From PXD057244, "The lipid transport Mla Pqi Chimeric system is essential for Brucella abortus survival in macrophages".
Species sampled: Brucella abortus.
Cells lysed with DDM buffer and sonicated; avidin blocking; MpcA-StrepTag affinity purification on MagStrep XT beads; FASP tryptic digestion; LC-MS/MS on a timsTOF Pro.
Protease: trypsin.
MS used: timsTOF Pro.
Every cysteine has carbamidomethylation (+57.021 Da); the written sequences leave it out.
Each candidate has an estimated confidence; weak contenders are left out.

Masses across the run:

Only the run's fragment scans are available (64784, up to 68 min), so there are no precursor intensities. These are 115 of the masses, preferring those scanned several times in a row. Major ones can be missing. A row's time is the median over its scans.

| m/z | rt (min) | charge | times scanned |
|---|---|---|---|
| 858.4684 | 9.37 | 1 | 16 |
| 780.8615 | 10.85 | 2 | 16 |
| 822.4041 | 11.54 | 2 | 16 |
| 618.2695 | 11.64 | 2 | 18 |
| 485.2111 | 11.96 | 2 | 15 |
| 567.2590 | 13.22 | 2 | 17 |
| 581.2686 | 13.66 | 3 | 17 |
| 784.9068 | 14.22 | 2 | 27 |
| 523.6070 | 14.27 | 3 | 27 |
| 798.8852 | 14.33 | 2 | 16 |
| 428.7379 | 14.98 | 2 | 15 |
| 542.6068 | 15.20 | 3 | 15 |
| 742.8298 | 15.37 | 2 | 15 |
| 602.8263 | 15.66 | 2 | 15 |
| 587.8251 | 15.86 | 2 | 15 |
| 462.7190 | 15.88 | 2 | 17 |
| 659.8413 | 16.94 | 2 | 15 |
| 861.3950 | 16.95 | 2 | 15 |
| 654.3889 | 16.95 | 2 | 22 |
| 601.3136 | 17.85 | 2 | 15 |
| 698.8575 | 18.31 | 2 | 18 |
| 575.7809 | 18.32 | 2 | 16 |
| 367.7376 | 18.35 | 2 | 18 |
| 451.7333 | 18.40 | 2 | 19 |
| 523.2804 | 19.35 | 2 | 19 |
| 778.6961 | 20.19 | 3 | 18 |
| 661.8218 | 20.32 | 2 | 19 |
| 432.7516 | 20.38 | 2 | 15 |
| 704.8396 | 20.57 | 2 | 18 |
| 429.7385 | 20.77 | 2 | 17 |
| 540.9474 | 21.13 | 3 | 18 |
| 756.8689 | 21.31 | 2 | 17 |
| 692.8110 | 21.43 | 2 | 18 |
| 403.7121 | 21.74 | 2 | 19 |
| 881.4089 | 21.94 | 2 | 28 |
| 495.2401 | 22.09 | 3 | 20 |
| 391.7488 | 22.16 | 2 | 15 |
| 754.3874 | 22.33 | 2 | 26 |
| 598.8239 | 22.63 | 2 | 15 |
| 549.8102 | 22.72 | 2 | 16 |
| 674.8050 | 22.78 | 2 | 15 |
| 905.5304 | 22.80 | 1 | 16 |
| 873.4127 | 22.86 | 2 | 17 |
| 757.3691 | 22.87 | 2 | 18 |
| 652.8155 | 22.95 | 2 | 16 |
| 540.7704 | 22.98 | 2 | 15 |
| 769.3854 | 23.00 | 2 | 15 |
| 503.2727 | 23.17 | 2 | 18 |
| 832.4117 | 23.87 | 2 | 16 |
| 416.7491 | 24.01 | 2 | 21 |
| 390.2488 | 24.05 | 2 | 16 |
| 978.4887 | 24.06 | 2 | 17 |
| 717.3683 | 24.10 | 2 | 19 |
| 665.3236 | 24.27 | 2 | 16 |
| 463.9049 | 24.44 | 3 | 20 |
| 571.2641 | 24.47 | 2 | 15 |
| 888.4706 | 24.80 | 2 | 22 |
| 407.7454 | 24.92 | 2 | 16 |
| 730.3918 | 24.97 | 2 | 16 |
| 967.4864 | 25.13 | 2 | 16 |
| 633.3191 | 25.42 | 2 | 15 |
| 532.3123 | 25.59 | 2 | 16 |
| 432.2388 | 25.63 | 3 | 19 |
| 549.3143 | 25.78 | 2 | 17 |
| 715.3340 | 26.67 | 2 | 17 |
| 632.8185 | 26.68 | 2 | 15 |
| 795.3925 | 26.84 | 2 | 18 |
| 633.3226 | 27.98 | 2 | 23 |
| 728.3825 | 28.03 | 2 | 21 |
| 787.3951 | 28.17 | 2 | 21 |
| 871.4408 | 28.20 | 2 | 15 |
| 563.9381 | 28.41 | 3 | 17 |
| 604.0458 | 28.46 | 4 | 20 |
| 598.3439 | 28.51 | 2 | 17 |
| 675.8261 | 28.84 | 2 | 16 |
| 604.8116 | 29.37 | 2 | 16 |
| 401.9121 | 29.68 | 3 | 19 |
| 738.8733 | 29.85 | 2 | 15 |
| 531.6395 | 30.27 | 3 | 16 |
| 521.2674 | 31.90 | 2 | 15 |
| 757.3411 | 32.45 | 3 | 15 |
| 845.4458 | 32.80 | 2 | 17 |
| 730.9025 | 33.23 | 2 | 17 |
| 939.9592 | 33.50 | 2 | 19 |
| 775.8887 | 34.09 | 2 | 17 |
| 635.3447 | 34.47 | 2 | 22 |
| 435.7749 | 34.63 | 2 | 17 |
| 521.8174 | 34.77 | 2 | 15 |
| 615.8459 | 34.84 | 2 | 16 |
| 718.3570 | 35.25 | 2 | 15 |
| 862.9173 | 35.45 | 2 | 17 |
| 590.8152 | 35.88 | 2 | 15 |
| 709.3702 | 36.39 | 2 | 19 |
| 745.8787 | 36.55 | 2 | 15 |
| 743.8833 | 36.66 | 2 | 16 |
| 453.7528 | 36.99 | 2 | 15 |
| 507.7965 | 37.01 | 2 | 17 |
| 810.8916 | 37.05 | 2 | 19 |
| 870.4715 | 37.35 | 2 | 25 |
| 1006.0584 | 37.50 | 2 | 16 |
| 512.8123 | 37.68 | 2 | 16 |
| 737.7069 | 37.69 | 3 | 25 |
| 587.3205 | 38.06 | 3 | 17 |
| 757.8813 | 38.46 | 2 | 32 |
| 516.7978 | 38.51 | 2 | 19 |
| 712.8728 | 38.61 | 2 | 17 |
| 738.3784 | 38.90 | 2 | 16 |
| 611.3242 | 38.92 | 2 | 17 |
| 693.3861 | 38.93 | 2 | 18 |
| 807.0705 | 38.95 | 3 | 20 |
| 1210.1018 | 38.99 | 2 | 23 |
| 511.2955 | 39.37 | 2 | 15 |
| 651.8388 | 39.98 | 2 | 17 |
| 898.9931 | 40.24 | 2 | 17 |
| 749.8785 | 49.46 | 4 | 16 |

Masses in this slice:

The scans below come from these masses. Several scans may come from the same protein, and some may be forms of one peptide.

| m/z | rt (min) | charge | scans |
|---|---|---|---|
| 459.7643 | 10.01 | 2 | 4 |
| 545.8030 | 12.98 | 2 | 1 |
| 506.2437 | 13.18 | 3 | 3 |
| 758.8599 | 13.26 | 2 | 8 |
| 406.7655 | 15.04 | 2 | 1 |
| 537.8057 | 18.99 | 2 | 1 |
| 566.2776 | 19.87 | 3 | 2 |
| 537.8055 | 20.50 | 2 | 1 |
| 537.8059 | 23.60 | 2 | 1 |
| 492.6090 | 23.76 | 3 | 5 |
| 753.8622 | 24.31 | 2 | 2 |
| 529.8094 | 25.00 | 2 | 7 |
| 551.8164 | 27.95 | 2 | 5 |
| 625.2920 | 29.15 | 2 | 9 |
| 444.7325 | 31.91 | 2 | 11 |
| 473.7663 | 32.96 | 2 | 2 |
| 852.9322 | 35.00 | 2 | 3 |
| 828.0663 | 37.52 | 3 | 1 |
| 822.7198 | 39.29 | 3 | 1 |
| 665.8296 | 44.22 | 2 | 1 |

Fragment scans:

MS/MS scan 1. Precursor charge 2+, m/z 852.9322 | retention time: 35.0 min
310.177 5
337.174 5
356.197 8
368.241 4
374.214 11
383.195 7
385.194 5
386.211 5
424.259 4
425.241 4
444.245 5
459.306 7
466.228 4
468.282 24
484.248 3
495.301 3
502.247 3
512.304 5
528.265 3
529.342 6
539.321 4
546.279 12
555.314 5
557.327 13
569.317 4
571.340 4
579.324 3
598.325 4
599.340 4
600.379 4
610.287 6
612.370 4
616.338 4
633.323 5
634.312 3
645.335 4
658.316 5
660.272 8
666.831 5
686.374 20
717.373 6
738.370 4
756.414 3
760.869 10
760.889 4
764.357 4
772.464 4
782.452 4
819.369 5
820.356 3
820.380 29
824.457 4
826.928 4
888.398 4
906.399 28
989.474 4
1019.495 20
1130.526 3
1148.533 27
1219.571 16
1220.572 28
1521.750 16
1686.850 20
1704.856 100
First choice: AISTLAELSGESSFHR
Confidence in the match: 99%
From: 2-oxoglutarate dehydrogenase E1 component (sucA, Q57AX5)
Fragment assignments: p 1704.86 | y8 906.40 | y10 1148.53 | b5-18 468.28 | b7 686.37 | y9 1019.50 | y11 1219.57 | b6 557.33 | y4 546.28 | y14^2 760.87 | y11^2 610.29 | y12-17^2 658.32 | y7 819.37 | y12^2 666.83 | b6-18 539.32 | y8-18 888.40 | y10-18 1130.53 | y4-18 528.27

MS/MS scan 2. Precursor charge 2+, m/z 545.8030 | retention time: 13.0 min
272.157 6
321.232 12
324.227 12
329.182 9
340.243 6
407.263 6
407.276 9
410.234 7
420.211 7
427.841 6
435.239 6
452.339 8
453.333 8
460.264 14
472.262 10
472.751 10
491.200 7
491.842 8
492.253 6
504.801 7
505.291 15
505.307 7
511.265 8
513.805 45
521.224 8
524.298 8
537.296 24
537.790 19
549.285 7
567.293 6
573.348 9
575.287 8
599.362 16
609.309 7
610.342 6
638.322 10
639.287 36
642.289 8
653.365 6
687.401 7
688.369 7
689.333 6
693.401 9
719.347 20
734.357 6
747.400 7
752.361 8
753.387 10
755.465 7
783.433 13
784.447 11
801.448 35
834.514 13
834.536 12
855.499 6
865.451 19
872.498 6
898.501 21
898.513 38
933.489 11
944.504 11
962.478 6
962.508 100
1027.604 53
First choice: KPLIM[Oxidation]M[Oxidation]TPK
Confidence in the match: 98%
From: 2-oxoglutarate dehydrogenase E1 component (sucA, Q57AX5)
Fragment assignments: y8 962.51 | p-64^2 513.81 | y8-64 898.51 | y5 639.29 | p-17^2 537.30 | int PLIM[Oxidation]M[Oxidation]T 719.35 | y7 865.45 | b5 599.36 | b3-18 321.23 | int PLI 324.23 | b8 944.50 | b8^2 472.75 | y6 752.36 | y5-64 575.29 | y6-64 688.37 | y6-18 734.36 | y4 492.25

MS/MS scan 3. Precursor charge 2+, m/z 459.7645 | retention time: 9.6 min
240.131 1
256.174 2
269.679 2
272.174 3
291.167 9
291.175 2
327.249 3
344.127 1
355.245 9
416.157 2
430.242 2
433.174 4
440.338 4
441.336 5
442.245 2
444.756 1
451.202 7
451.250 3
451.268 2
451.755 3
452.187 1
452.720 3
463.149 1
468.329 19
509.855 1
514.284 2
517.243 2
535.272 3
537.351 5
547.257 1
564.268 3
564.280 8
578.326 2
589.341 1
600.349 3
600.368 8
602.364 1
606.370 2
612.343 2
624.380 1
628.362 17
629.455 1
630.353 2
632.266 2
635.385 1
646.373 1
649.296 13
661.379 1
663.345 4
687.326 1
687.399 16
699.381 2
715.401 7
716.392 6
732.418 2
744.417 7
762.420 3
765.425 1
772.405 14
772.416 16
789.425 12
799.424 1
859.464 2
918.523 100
First choice: RVVLCSGK
Confidence in the match: 99%
From: 2-oxoglutarate dehydrogenase E1 component (sucA, Q57AX5)
Fragment assignments: p 918.52 | b4 468.33 | b5 628.36 | b7 772.42 | a6 687.40 | y3 291.17 | b3 355.25 | y5 564.28 | a5 600.37 | y4 451.20 | b6 715.40 | y7-18 744.42 | y6 663.35 | a4 440.34 | a3 327.25 | y7 762.42 | p-17^2 13C 451.76 | p-17^2 451.25 | b2 256.17 | y5-17 547.26

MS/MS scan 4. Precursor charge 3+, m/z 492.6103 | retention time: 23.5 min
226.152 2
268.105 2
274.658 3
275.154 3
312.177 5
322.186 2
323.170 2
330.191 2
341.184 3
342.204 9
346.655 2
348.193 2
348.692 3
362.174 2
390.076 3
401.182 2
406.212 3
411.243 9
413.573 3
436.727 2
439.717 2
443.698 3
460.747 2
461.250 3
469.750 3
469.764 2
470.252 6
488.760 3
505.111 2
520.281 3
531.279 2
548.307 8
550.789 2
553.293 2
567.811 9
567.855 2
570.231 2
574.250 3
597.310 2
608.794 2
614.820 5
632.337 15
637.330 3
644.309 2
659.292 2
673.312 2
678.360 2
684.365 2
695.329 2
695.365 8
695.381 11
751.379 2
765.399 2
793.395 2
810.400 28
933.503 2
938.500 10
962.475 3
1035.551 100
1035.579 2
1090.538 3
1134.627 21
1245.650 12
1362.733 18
First choice: LVEVPKDFHVHR
Confidence in the match: 99%
From: 2-oxoglutarate dehydrogenase E1 component (sucA, Q57AX5)
Fragment assignments: y8 1035.55 | y6 810.40 | y9 1134.63 | y11 1362.73 | y10^2 632.34 | y10-18 1245.65 | y5 695.38 | y7 938.50 | y3 411.24 | y9^2 567.81 | b3 342.20 | y4 548.31 | y2 312.18 | y4^2 274.66 | int PKD 341.18 | y7^2 469.75 | y5-17 678.36 | y5^2 348.19 | y4-17 531.28 | y7-18^2 460.75

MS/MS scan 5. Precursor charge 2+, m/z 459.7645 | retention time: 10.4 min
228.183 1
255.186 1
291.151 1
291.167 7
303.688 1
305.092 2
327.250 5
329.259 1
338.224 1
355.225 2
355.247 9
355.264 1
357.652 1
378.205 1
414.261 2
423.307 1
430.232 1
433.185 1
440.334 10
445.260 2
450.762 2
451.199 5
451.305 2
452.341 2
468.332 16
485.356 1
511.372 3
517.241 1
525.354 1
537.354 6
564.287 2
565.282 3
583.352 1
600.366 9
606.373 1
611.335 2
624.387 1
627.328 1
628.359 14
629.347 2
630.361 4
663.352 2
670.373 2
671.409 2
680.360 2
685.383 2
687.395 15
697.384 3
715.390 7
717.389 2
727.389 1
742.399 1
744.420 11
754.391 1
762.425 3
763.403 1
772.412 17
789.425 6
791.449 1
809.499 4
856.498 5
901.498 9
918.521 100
The same precursor as scan 3. The peaks in common include that scan's b5, b6, b7, y3, y4, y5, y6 and y7.
First choice: RVVLCSGK
Confidence in the match: 99%
From: 2-oxoglutarate dehydrogenase E1 component (sucA, Q57AX5)
Fragment assignments: p 918.52 | b7 772.41 | b4 468.33 | a6 687.40 | b5 628.36 | y7-18 744.42 | a4 440.33 | b3 355.25 | a5 600.37 | b6 715.39 | y3 291.17 | y4 451.20 | a3 327.25 | b6-18 697.38 | y7 762.43 | y6 663.35 | int CSG 305.09 | y5 564.29 | b4-17 451.31 | b5-17 611.34 | p-18^2 450.76 | a2 228.18 | b7-18 754.39 | y4-18 433.19 | b3-17 338.22

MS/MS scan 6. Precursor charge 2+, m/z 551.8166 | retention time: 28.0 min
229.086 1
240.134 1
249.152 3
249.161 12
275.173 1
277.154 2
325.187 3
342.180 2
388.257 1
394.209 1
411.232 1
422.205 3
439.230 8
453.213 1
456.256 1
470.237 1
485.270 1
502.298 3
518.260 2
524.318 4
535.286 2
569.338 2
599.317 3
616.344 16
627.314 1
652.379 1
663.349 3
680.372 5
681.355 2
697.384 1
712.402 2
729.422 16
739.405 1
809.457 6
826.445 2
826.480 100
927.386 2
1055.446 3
First choice: YIPLNNLQK
Confidence in the match: 99%
From: 2-oxoglutarate dehydrogenase E1 component (sucA, Q57AX5)
Fragment assignments: y7 826.48 | y5 616.34 | y6 729.42 | a2 249.16 | int PLNN 439.23 | y7-17 809.46 | int PLNNLQ 680.37 | y4 502.30 | y5-17 599.32 | int PLN 325.19 | b2 277.15 | int LNN 342.18 | y6-17 712.40 | int NNLQ 470.24 | y3 388.26 | y2 275.17 | y4-17 485.27

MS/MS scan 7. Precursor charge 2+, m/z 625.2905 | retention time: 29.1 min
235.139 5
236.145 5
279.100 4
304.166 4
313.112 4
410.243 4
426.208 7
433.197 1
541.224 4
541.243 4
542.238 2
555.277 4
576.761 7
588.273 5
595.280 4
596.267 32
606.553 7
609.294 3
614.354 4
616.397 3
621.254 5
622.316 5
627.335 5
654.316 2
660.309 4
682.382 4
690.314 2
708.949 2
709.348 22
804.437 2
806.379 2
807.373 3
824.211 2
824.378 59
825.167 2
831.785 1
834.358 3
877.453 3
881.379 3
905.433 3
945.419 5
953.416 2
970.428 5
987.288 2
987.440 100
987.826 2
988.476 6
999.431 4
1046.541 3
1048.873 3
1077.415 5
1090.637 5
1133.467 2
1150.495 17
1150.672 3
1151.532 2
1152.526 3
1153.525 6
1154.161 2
First choice: VYYDLYEER
Confidence in the match: 99%
From: 2-oxoglutarate dehydrogenase E1 component (sucA, Q57AX5)
Fragment assignments: y7 987.44 | y6 824.38 | y4 596.27 | y5 709.35 | y8 1150.50 | b3 426.21 | y7-17 970.43 | y2 304.17 | b4 541.22 | b5 654.32 | y6-18 806.38 | y8-17 1133.47 | y3 433.20

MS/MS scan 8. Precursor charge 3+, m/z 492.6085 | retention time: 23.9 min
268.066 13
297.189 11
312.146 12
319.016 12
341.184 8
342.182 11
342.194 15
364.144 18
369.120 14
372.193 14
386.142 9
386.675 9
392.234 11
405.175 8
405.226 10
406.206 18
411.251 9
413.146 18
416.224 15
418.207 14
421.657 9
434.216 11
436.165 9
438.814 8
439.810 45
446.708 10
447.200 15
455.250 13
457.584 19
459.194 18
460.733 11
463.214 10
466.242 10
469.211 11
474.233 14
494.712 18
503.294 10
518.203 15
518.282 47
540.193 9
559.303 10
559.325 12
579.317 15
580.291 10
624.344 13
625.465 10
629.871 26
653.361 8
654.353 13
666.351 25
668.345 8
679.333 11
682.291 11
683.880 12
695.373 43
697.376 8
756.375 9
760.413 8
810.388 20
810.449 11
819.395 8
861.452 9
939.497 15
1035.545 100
The same precursor as scan 4 and at about the same time. The peaks in common include scan 4's y3, y5, y6 and y8.
First choice: LVEVPKDFHVHR
Confidence in the match: 90%
From: 2-oxoglutarate dehydrogenase E1 component (sucA, Q57AX5)
Fragment assignments: y8 1035.55 | y8^2 518.28 | y5 695.37 | y6 810.39 | y9-17^2 559.30 | y3 411.25 | int PKD 341.18

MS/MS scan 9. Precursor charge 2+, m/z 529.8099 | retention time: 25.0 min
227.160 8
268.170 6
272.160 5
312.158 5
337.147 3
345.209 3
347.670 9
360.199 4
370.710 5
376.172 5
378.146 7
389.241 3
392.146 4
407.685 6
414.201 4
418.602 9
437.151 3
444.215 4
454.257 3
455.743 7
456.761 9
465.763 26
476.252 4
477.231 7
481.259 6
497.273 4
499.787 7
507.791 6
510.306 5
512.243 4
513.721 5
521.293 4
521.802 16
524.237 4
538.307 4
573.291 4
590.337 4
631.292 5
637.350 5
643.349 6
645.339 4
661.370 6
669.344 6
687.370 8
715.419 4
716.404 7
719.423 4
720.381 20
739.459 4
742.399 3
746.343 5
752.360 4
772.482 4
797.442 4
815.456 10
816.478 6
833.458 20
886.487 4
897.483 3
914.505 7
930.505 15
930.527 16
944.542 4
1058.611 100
Against scan 2, this peptide measures about 31.99 Da lighter. Shifted by that mass, divided by the ion's charge: scan 2's b8^2 to 456.76, y6 to 720.38, y7 to 833.46, y8 to 930.51.
First choice: KPLIMMTPK
Confidence in the match: 99%
From: 2-oxoglutarate dehydrogenase E1 component (sucA, Q57AX5)
Fragment assignments: p 1058.61 | y8^2 465.76 | y7 833.46 | y6 720.38 | y8 930.51 | b7 815.46 | b8^2 456.76 | int IMM 376.17 | y4 476.25 | b7-18 797.44 | p-17^2 521.29 | y3 345.21

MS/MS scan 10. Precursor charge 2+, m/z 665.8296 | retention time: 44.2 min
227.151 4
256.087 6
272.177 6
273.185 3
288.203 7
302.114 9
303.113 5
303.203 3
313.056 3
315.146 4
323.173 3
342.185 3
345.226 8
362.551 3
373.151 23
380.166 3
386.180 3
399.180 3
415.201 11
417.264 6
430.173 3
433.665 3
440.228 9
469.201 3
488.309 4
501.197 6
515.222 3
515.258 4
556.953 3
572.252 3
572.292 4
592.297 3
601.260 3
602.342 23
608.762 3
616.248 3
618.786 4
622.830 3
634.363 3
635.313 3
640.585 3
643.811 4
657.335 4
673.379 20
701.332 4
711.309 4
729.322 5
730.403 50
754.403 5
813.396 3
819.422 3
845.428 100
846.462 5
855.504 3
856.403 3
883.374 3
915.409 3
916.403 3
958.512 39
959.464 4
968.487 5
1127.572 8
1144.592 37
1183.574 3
First choice: ADWLDGAWAGLR
Confidence in the match: 99%
From: 2-oxoglutarate dehydrogenase E1 component (sucA, Q57AX5)
Fragment assignments: y8 845.43 | y7 730.40 | y9 958.51 | y10 1144.59 | y5 602.34 | b3 373.15 | y6 673.38 | int DWL 415.20 | int DW 302.11 | y10-17 1127.57 | y3 345.23 | y2 288.20 | b7 729.32 | b7-18 711.31 | int GAW 315.15 | b5 601.26 | int DGAW 430.17 | b8 915.41

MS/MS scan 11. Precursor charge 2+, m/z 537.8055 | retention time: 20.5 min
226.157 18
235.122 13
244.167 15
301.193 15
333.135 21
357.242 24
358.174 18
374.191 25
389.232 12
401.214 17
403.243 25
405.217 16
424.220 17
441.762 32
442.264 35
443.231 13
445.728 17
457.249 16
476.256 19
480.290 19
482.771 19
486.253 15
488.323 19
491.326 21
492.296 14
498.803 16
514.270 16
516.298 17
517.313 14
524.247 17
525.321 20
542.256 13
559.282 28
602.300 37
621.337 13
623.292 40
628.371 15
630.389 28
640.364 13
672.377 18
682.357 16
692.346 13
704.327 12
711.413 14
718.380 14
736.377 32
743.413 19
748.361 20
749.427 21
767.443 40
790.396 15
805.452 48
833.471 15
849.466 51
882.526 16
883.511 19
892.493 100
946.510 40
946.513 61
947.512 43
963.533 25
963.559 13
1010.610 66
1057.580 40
Against scan 2, this peptide measures about 15.99 Da lighter. Shifted by that mass: that scan's y4 to 476.26, y5 to 623.29, y6 to 736.38, y7 to 849.47, y8 to 946.51.
First choice: KPLIM[Oxidation]MTPK
Confidence in the match: 75%
Lower-ranked matches: KPLIMM[Oxidation]TPK, 15%
From: 2-oxoglutarate dehydrogenase E1 component (sucA, Q57AX5)
Fragment assignments for the leading candidate: y7 849.47 | y8 13C 947.51 | y8 946.51 | y5 623.29 | y6 736.38 | y4 476.26 | b2 226.16 | y6-64 672.38 | y2 244.17

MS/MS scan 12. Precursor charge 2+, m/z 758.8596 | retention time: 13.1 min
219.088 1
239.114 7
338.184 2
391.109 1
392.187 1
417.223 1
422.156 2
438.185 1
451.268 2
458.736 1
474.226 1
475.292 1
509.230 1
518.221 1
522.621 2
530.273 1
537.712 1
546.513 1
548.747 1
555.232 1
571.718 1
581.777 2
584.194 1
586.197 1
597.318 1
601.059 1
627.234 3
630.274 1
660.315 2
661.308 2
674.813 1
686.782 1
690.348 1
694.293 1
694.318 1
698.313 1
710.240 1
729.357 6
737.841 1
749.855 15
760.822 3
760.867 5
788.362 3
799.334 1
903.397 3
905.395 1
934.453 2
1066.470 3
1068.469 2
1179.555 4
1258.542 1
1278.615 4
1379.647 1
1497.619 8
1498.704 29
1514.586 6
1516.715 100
First choice: HTVLYDQENQNR
Confidence in the match: 99%
From: 2-oxoglutarate dehydrogenase E1 component (sucA, Q57AX5)
Fragment assignments: p 1516.72 | p-18^2 749.86 | b2 239.11 | b6 729.36 | y10 1278.62 | y9 1179.56 | y7 903.40 | y8 1066.47 | y6 788.36 | b4 451.27 | b3 338.18 | y5 660.32 | y3 417.22 | y11^2 690.35 | int LYD 392.19 | y11 1379.65

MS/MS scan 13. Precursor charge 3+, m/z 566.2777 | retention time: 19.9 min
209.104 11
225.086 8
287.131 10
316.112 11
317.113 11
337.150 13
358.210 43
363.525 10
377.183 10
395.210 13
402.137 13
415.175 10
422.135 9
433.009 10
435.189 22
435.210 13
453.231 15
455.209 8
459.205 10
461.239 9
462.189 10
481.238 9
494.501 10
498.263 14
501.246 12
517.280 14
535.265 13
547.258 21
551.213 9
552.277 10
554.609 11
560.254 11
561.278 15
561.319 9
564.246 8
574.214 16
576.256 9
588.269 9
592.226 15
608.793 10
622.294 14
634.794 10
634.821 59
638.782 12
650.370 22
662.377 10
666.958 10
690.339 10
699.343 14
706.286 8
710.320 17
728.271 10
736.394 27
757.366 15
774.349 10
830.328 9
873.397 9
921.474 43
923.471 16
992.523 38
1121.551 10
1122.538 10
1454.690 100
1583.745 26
First choice: LEGEFEAGQSYKPNK
Confidence in the match: 99%
From: 2-oxoglutarate dehydrogenase E1 component (sucA, Q57AX5)
Fragment assignments: y13 1454.69 | y11^2 634.82 | y3 358.21 | y8 921.47 | y9 992.52 | y6 736.39 | y14 1583.75 | b13-17^2 710.32 | y10^2 561.28 | y12^2 699.34 | int EGE 316.11 | y10-18^2 552.28 | y12-18^2 690.34 | y10 1121.55 | b5 576.26 | y8^2 461.24

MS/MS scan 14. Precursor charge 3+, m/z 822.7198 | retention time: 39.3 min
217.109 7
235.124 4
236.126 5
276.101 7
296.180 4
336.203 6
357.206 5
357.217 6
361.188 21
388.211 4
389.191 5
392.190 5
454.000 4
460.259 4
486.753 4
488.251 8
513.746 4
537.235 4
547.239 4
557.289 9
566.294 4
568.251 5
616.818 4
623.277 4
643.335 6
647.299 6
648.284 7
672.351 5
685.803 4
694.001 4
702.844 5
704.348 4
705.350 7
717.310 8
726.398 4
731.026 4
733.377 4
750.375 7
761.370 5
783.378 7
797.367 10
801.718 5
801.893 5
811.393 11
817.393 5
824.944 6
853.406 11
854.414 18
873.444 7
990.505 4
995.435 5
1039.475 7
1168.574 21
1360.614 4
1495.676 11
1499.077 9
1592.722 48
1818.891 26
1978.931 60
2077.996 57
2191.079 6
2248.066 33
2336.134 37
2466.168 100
First choice: MSGLVCLLPHGFEGQGPEHSSAR
Confidence in the match: 90%
From: 2-oxoglutarate dehydrogenase E1 component (sucA, Q57AX5)
Fragment assignments: p 2466.17 | y18 1978.93 | y19 2078.00 | y15 1592.72 | y21 2248.07 | y17 1818.89 | a4 361.19 | y14 1495.68 | y16^2 853.41 | y5 557.29 | b5 488.25 | y7 783.38 | b3 276.10 | b6 648.28 | y20 2191.08 | b7 761.37 | int PHGFE 568.25 | b4 389.19 | y7^2 392.19 | y20^3 731.03 | a7 733.38 | a5 460.26

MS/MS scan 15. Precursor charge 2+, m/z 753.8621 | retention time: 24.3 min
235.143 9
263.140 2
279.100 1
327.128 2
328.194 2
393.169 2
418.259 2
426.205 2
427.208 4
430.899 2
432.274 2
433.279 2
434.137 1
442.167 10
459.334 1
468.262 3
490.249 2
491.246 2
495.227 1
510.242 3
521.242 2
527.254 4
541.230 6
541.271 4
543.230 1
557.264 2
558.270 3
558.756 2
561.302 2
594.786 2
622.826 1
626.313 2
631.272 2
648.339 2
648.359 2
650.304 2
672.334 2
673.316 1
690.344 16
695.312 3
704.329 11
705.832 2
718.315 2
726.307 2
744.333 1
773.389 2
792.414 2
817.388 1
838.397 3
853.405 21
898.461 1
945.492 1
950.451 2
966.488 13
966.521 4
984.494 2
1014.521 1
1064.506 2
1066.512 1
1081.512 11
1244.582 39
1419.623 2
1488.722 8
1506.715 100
Compared with scan 7, the neutral mass is about 257.14 Da heavier. Recurring here: that scan's b3 and b4. Moved by the same mass: that scan's y2 to 561.30 (y4 here), y3 to 690.34 (y5 here), y4 to 853.41 (y6 here), y5 to 966.49 (y7 here), y6 to 1081.51 (y8 here).
First choice: VYYDLYEEREK
Confidence in the match: 99%
From: 2-oxoglutarate dehydrogenase E1 component (sucA, Q57AX5)
Fragment assignments: p 1506.72 | y9 1244.58 | y6 853.41 | y5 690.34 | y7 966.49 | y10^2 704.33 | y8 1081.51 | a2 235.14 | b4 541.23 | y8^2 541.27 | y6^2 427.21 | y10-18^2 695.31 | y4 561.30 | y8-17 1064.51 | b2 263.14 | y5-18 672.33 | b3 426.21 | y5-17 673.32 | b6 817.39 | int YD 279.10

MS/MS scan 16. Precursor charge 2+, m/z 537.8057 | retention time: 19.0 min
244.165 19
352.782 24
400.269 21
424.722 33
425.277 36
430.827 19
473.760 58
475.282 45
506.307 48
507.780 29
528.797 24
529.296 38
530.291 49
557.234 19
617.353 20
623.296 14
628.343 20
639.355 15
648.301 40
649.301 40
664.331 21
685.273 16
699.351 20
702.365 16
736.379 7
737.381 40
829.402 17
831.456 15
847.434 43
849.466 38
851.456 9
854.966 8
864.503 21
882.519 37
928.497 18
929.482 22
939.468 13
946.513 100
Relative to scan 2, this peptide measures about 15.99 Da lighter. Moved by the same mass: that scan's b8 to 928.50, y5 to 623.30, y6 to 736.38, y7 to 849.47, y8 to 946.51.
First choice: KPLIM[Oxidation]MTPK
Confidence in the match: 55%
Lower-ranked matches: KPLIMM[Oxidation]TPK, 45%
From: 2-oxoglutarate dehydrogenase E1 component (sucA, Q57AX5)
Fragment assignments for the leading candidate: y8 946.51 | y8^2 473.76 | y7 849.47 | p-17^2 529.30 | y8-64 882.52 | p-18^2 528.80 | y8-17 929.48 | b8-64 864.50 | y2 244.17 | b8 928.50 | b7 831.46 | y5 623.30 | y6 736.38

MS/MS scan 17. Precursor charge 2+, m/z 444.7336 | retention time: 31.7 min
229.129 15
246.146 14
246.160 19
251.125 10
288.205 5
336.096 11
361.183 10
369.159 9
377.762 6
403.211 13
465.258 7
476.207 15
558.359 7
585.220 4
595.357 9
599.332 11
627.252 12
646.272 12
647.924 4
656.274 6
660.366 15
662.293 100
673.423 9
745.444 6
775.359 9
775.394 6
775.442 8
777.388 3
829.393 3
First choice: LLWDDAR
Confidence in the match: 99%
From: 2-oxoglutarate dehydrogenase E1 component (sucA, Q57AX5)
Fragment assignments: y5 662.29 | y2 246.16 | y4 476.21 | y2-17 229.13 | y3 361.18 | y6 775.36

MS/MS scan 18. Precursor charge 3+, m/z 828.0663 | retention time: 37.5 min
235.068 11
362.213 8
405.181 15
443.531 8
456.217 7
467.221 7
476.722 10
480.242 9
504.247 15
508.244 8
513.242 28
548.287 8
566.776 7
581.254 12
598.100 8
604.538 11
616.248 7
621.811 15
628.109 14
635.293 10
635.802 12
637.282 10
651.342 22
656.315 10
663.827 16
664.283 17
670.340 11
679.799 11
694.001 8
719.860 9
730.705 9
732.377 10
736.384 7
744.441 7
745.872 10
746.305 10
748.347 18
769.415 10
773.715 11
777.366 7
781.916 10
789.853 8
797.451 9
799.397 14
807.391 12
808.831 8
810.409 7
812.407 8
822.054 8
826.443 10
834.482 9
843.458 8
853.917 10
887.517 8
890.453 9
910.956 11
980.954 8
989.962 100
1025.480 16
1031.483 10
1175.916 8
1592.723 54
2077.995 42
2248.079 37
Compared with scan 14, the neutral mass is about 16.04 Da heavier. The peaks in common include scan 14's y15, y19 and y21.
First choice: M[Oxidation]SGLVCLLPHGFEGQGPEHSSAR
Confidence in the match: 90%
From: 2-oxoglutarate dehydrogenase E1 component (sucA, Q57AX5)
Fragment assignments: y18^2 989.96 | y15 1592.72 | y19 2078.00 | y21 2248.08 | y10^2 513.24 | y14^2 748.35 | b6 664.28 | y10 1025.48 | b4 405.18 | b5 504.25 | y13^2 679.80 | b8 890.45 | p-18^3 822.05 | y18-18^2 980.95 | b7 777.37

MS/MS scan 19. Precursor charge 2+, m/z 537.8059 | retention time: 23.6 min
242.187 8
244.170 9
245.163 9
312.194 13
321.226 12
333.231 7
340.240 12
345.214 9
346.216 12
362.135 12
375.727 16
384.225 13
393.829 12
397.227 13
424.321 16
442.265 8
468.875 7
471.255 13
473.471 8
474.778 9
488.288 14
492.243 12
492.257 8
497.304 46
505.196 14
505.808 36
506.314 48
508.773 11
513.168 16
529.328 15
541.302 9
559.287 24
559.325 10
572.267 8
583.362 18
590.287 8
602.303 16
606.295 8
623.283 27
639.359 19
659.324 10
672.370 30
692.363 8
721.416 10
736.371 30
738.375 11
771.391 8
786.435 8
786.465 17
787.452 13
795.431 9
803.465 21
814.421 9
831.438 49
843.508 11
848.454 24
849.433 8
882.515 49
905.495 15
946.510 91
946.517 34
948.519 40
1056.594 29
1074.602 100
Compared with scan 2, the neutral mass is about 15.99 Da lighter. Shared peaks include that scan's y4. Moved by the same mass: that scan's b5 to 583.36, y5 to 623.28, y6 to 736.37, y8 to 946.51.
First choice: KPLIMM[Oxidation]TPK
Confidence in the match: 98%
From: 2-oxoglutarate dehydrogenase E1 component (sucA, Q57AX5)
Fragment assignments: p 1074.60 | y8 946.51 | b7 831.44 | y8-64 882.52 | p-64^2 505.81 | y6-64 672.37 | y6 736.37 | y5 623.28 | y5-64 559.29 | b5 583.36 | int PLIMM[Oxidation] 602.30 | b3-18 321.23 | y4 492.24 | y2 244.17 | y3 345.21 | b7-17 814.42

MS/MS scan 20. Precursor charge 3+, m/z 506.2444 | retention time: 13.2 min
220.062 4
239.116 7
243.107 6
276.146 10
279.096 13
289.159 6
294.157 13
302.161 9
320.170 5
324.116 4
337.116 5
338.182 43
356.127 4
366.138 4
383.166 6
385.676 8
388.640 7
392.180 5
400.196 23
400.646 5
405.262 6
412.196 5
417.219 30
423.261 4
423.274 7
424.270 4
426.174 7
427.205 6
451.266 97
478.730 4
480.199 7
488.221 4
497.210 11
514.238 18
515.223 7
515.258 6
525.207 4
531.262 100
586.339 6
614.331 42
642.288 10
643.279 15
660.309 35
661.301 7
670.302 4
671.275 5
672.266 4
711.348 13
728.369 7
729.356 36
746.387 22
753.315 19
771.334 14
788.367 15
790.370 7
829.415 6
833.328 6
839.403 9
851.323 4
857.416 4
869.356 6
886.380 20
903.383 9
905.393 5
The same neutral mass as scan 12, in a different charge state and at about the same time. The peaks in common include scan 12's b2, b3, b4, b6, y3, y5, y6 and y7.
First choice: HTVLYDQENQNR
Confidence in the match: 99%
From: 2-oxoglutarate dehydrogenase E1 component (sucA, Q57AX5)
Fragment assignments: y4 531.26 | b4 451.27 | b3 338.18 | b5 614.33 | b6 729.36 | y5 660.31 | y3 417.22 | y3-17 400.20 | y4-17 514.24 | y5-17 643.28 | y6 788.37 | y6-17 771.33 | int YD 279.10 | b6-18 711.35 | y5-18 642.29 | b7-18 839.40 | y7 903.38 | y6-18^2 385.68 | b2 239.12 | a4 423.27 | y2 289.16 | int NQ 243.11 | a7 829.42 | b3-18 320.17 | int LYD 392.18 | b7 857.42

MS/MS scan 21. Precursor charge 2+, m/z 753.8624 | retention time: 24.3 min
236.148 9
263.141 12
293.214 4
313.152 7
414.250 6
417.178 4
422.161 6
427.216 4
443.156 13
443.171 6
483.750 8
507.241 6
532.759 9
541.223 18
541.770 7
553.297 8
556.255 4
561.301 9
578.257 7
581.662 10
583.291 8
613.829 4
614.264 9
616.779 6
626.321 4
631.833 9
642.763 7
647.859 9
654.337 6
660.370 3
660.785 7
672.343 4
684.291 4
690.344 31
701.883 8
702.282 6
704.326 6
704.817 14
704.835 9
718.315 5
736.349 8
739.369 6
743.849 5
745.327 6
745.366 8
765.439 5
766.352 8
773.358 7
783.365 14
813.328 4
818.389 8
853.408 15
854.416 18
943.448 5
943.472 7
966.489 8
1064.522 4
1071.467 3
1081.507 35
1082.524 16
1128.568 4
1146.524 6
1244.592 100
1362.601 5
The same precursor as scan 15 and at about the same time. Recurring here: scan 15's b2, y4, y5, y6, y7, y8, y9 and y10^2.
First choice: VYYDLYEEREK
Confidence in the match: 99%
From: 2-oxoglutarate dehydrogenase E1 component (sucA, Q57AX5)
Fragment assignments: y9 1244.59 | y8 1081.51 | y5 690.34 | y6 853.41 | b2 263.14 | y4 561.30 | y7^2 483.75 | y7 966.49 | int YEER 578.26 | y3-18 414.25 | y10^2 704.33

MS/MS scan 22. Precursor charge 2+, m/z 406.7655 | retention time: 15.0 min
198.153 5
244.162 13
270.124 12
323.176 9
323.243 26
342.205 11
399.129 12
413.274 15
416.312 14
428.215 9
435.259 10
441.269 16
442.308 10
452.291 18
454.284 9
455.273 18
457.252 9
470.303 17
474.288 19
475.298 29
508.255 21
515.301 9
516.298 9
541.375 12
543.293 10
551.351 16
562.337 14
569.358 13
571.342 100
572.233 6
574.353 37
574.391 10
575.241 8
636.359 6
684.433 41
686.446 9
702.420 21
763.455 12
First choice: KLVEVPK
Confidence in the match: 98%
From: 2-oxoglutarate dehydrogenase E1 component (sucA, Q57AX5)
Fragment assignments: y5 571.34 | y6 684.43 | b3-18 323.24 | b4-18 452.29 | b4 470.30 | b5-18 551.35 | int LVEV 441.27 | b5 569.36 | y2 244.16

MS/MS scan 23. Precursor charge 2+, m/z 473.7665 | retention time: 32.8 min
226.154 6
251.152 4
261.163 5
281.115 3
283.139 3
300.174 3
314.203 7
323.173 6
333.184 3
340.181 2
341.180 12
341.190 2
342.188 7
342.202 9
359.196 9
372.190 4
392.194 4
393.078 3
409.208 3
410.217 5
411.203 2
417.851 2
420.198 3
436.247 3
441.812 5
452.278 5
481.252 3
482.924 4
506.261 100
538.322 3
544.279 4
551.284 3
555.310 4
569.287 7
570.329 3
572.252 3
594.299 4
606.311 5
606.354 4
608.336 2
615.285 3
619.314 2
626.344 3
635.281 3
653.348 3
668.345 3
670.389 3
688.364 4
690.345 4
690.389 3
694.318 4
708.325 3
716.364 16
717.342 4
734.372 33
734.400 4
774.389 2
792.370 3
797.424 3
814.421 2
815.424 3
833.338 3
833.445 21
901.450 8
Relative to scan 4, this peptide measures about 529.29 Da lighter. Recurring here: scan 4's b3. Shifted by that mass: that scan's y6 to 281.12 (y2 here), y7 to 409.21 (y3 here), y8 to 506.26 (y4 here), y11 to 833.45 (y7 here).
First choice: LVEVPKDF
Confidence in the match: 99%
From: 2-oxoglutarate dehydrogenase E1 component (sucA, Q57AX5)
Fragment assignments: y4 506.26 | y6 734.37 | y7 833.45 | y6-18 716.36 | int PKD 341.18 | b3 342.20 | int PK 226.15 | y6-17 717.34 | y3 409.21 | b5 538.32 | y7-18 815.42 | y2 281.12

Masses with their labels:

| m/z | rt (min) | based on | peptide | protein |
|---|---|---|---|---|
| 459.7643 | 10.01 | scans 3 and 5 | RVVLCSGK | sucA |
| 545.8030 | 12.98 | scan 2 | KPLIM[Oxidation]M[Oxidation]TPK | sucA |
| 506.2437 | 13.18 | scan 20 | HTVLYDQENQNR | sucA |
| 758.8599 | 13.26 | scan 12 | HTVLYDQENQNR | sucA |
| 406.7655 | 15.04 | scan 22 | KLVEVPK | sucA |
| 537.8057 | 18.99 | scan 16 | KPLIM[Oxidation]MTPK (site uncertain) | sucA |
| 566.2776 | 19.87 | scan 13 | LEGEFEAGQSYKPNK | sucA |
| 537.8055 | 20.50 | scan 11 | KPLIM[Oxidation]MTPK (site uncertain) | sucA |
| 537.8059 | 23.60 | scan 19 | KPLIMM[Oxidation]TPK | sucA |
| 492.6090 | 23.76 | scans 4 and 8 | LVEVPKDFHVHR | sucA |
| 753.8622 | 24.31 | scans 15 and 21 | VYYDLYEEREK | sucA |
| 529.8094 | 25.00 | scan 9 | KPLIMMTPK | sucA |
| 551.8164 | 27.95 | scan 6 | YIPLNNLQK | sucA |
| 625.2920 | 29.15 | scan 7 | VYYDLYEER | sucA |
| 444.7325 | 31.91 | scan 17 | LLWDDAR | sucA |
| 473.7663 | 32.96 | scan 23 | LVEVPKDF | sucA |
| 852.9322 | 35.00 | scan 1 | AISTLAELSGESSFHR | sucA |
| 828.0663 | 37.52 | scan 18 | M[Oxidation]SGLVCLLPHGFEGQGPEHSSAR | sucA |
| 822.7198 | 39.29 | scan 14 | MSGLVCLLPHGFEGQGPEHSSAR | sucA |
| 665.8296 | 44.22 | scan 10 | ADWLDGAWAGLR | sucA |

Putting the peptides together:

- Scans 1, 2, 3, 4, 5, 6, 7, 8, 9, 10, 11, 12, 13, 14, 15, 16, 17, 18, 19, 20, 21, 22 and 23: 14 peptides of 2-oxoglutarate dehydrogenase E1 component (sucA, Q57AX5). These scans cover residues 568-594, 620-632, 687-707, 771-793, 831-839, 847-869 and 886-904 of its 1004 residues.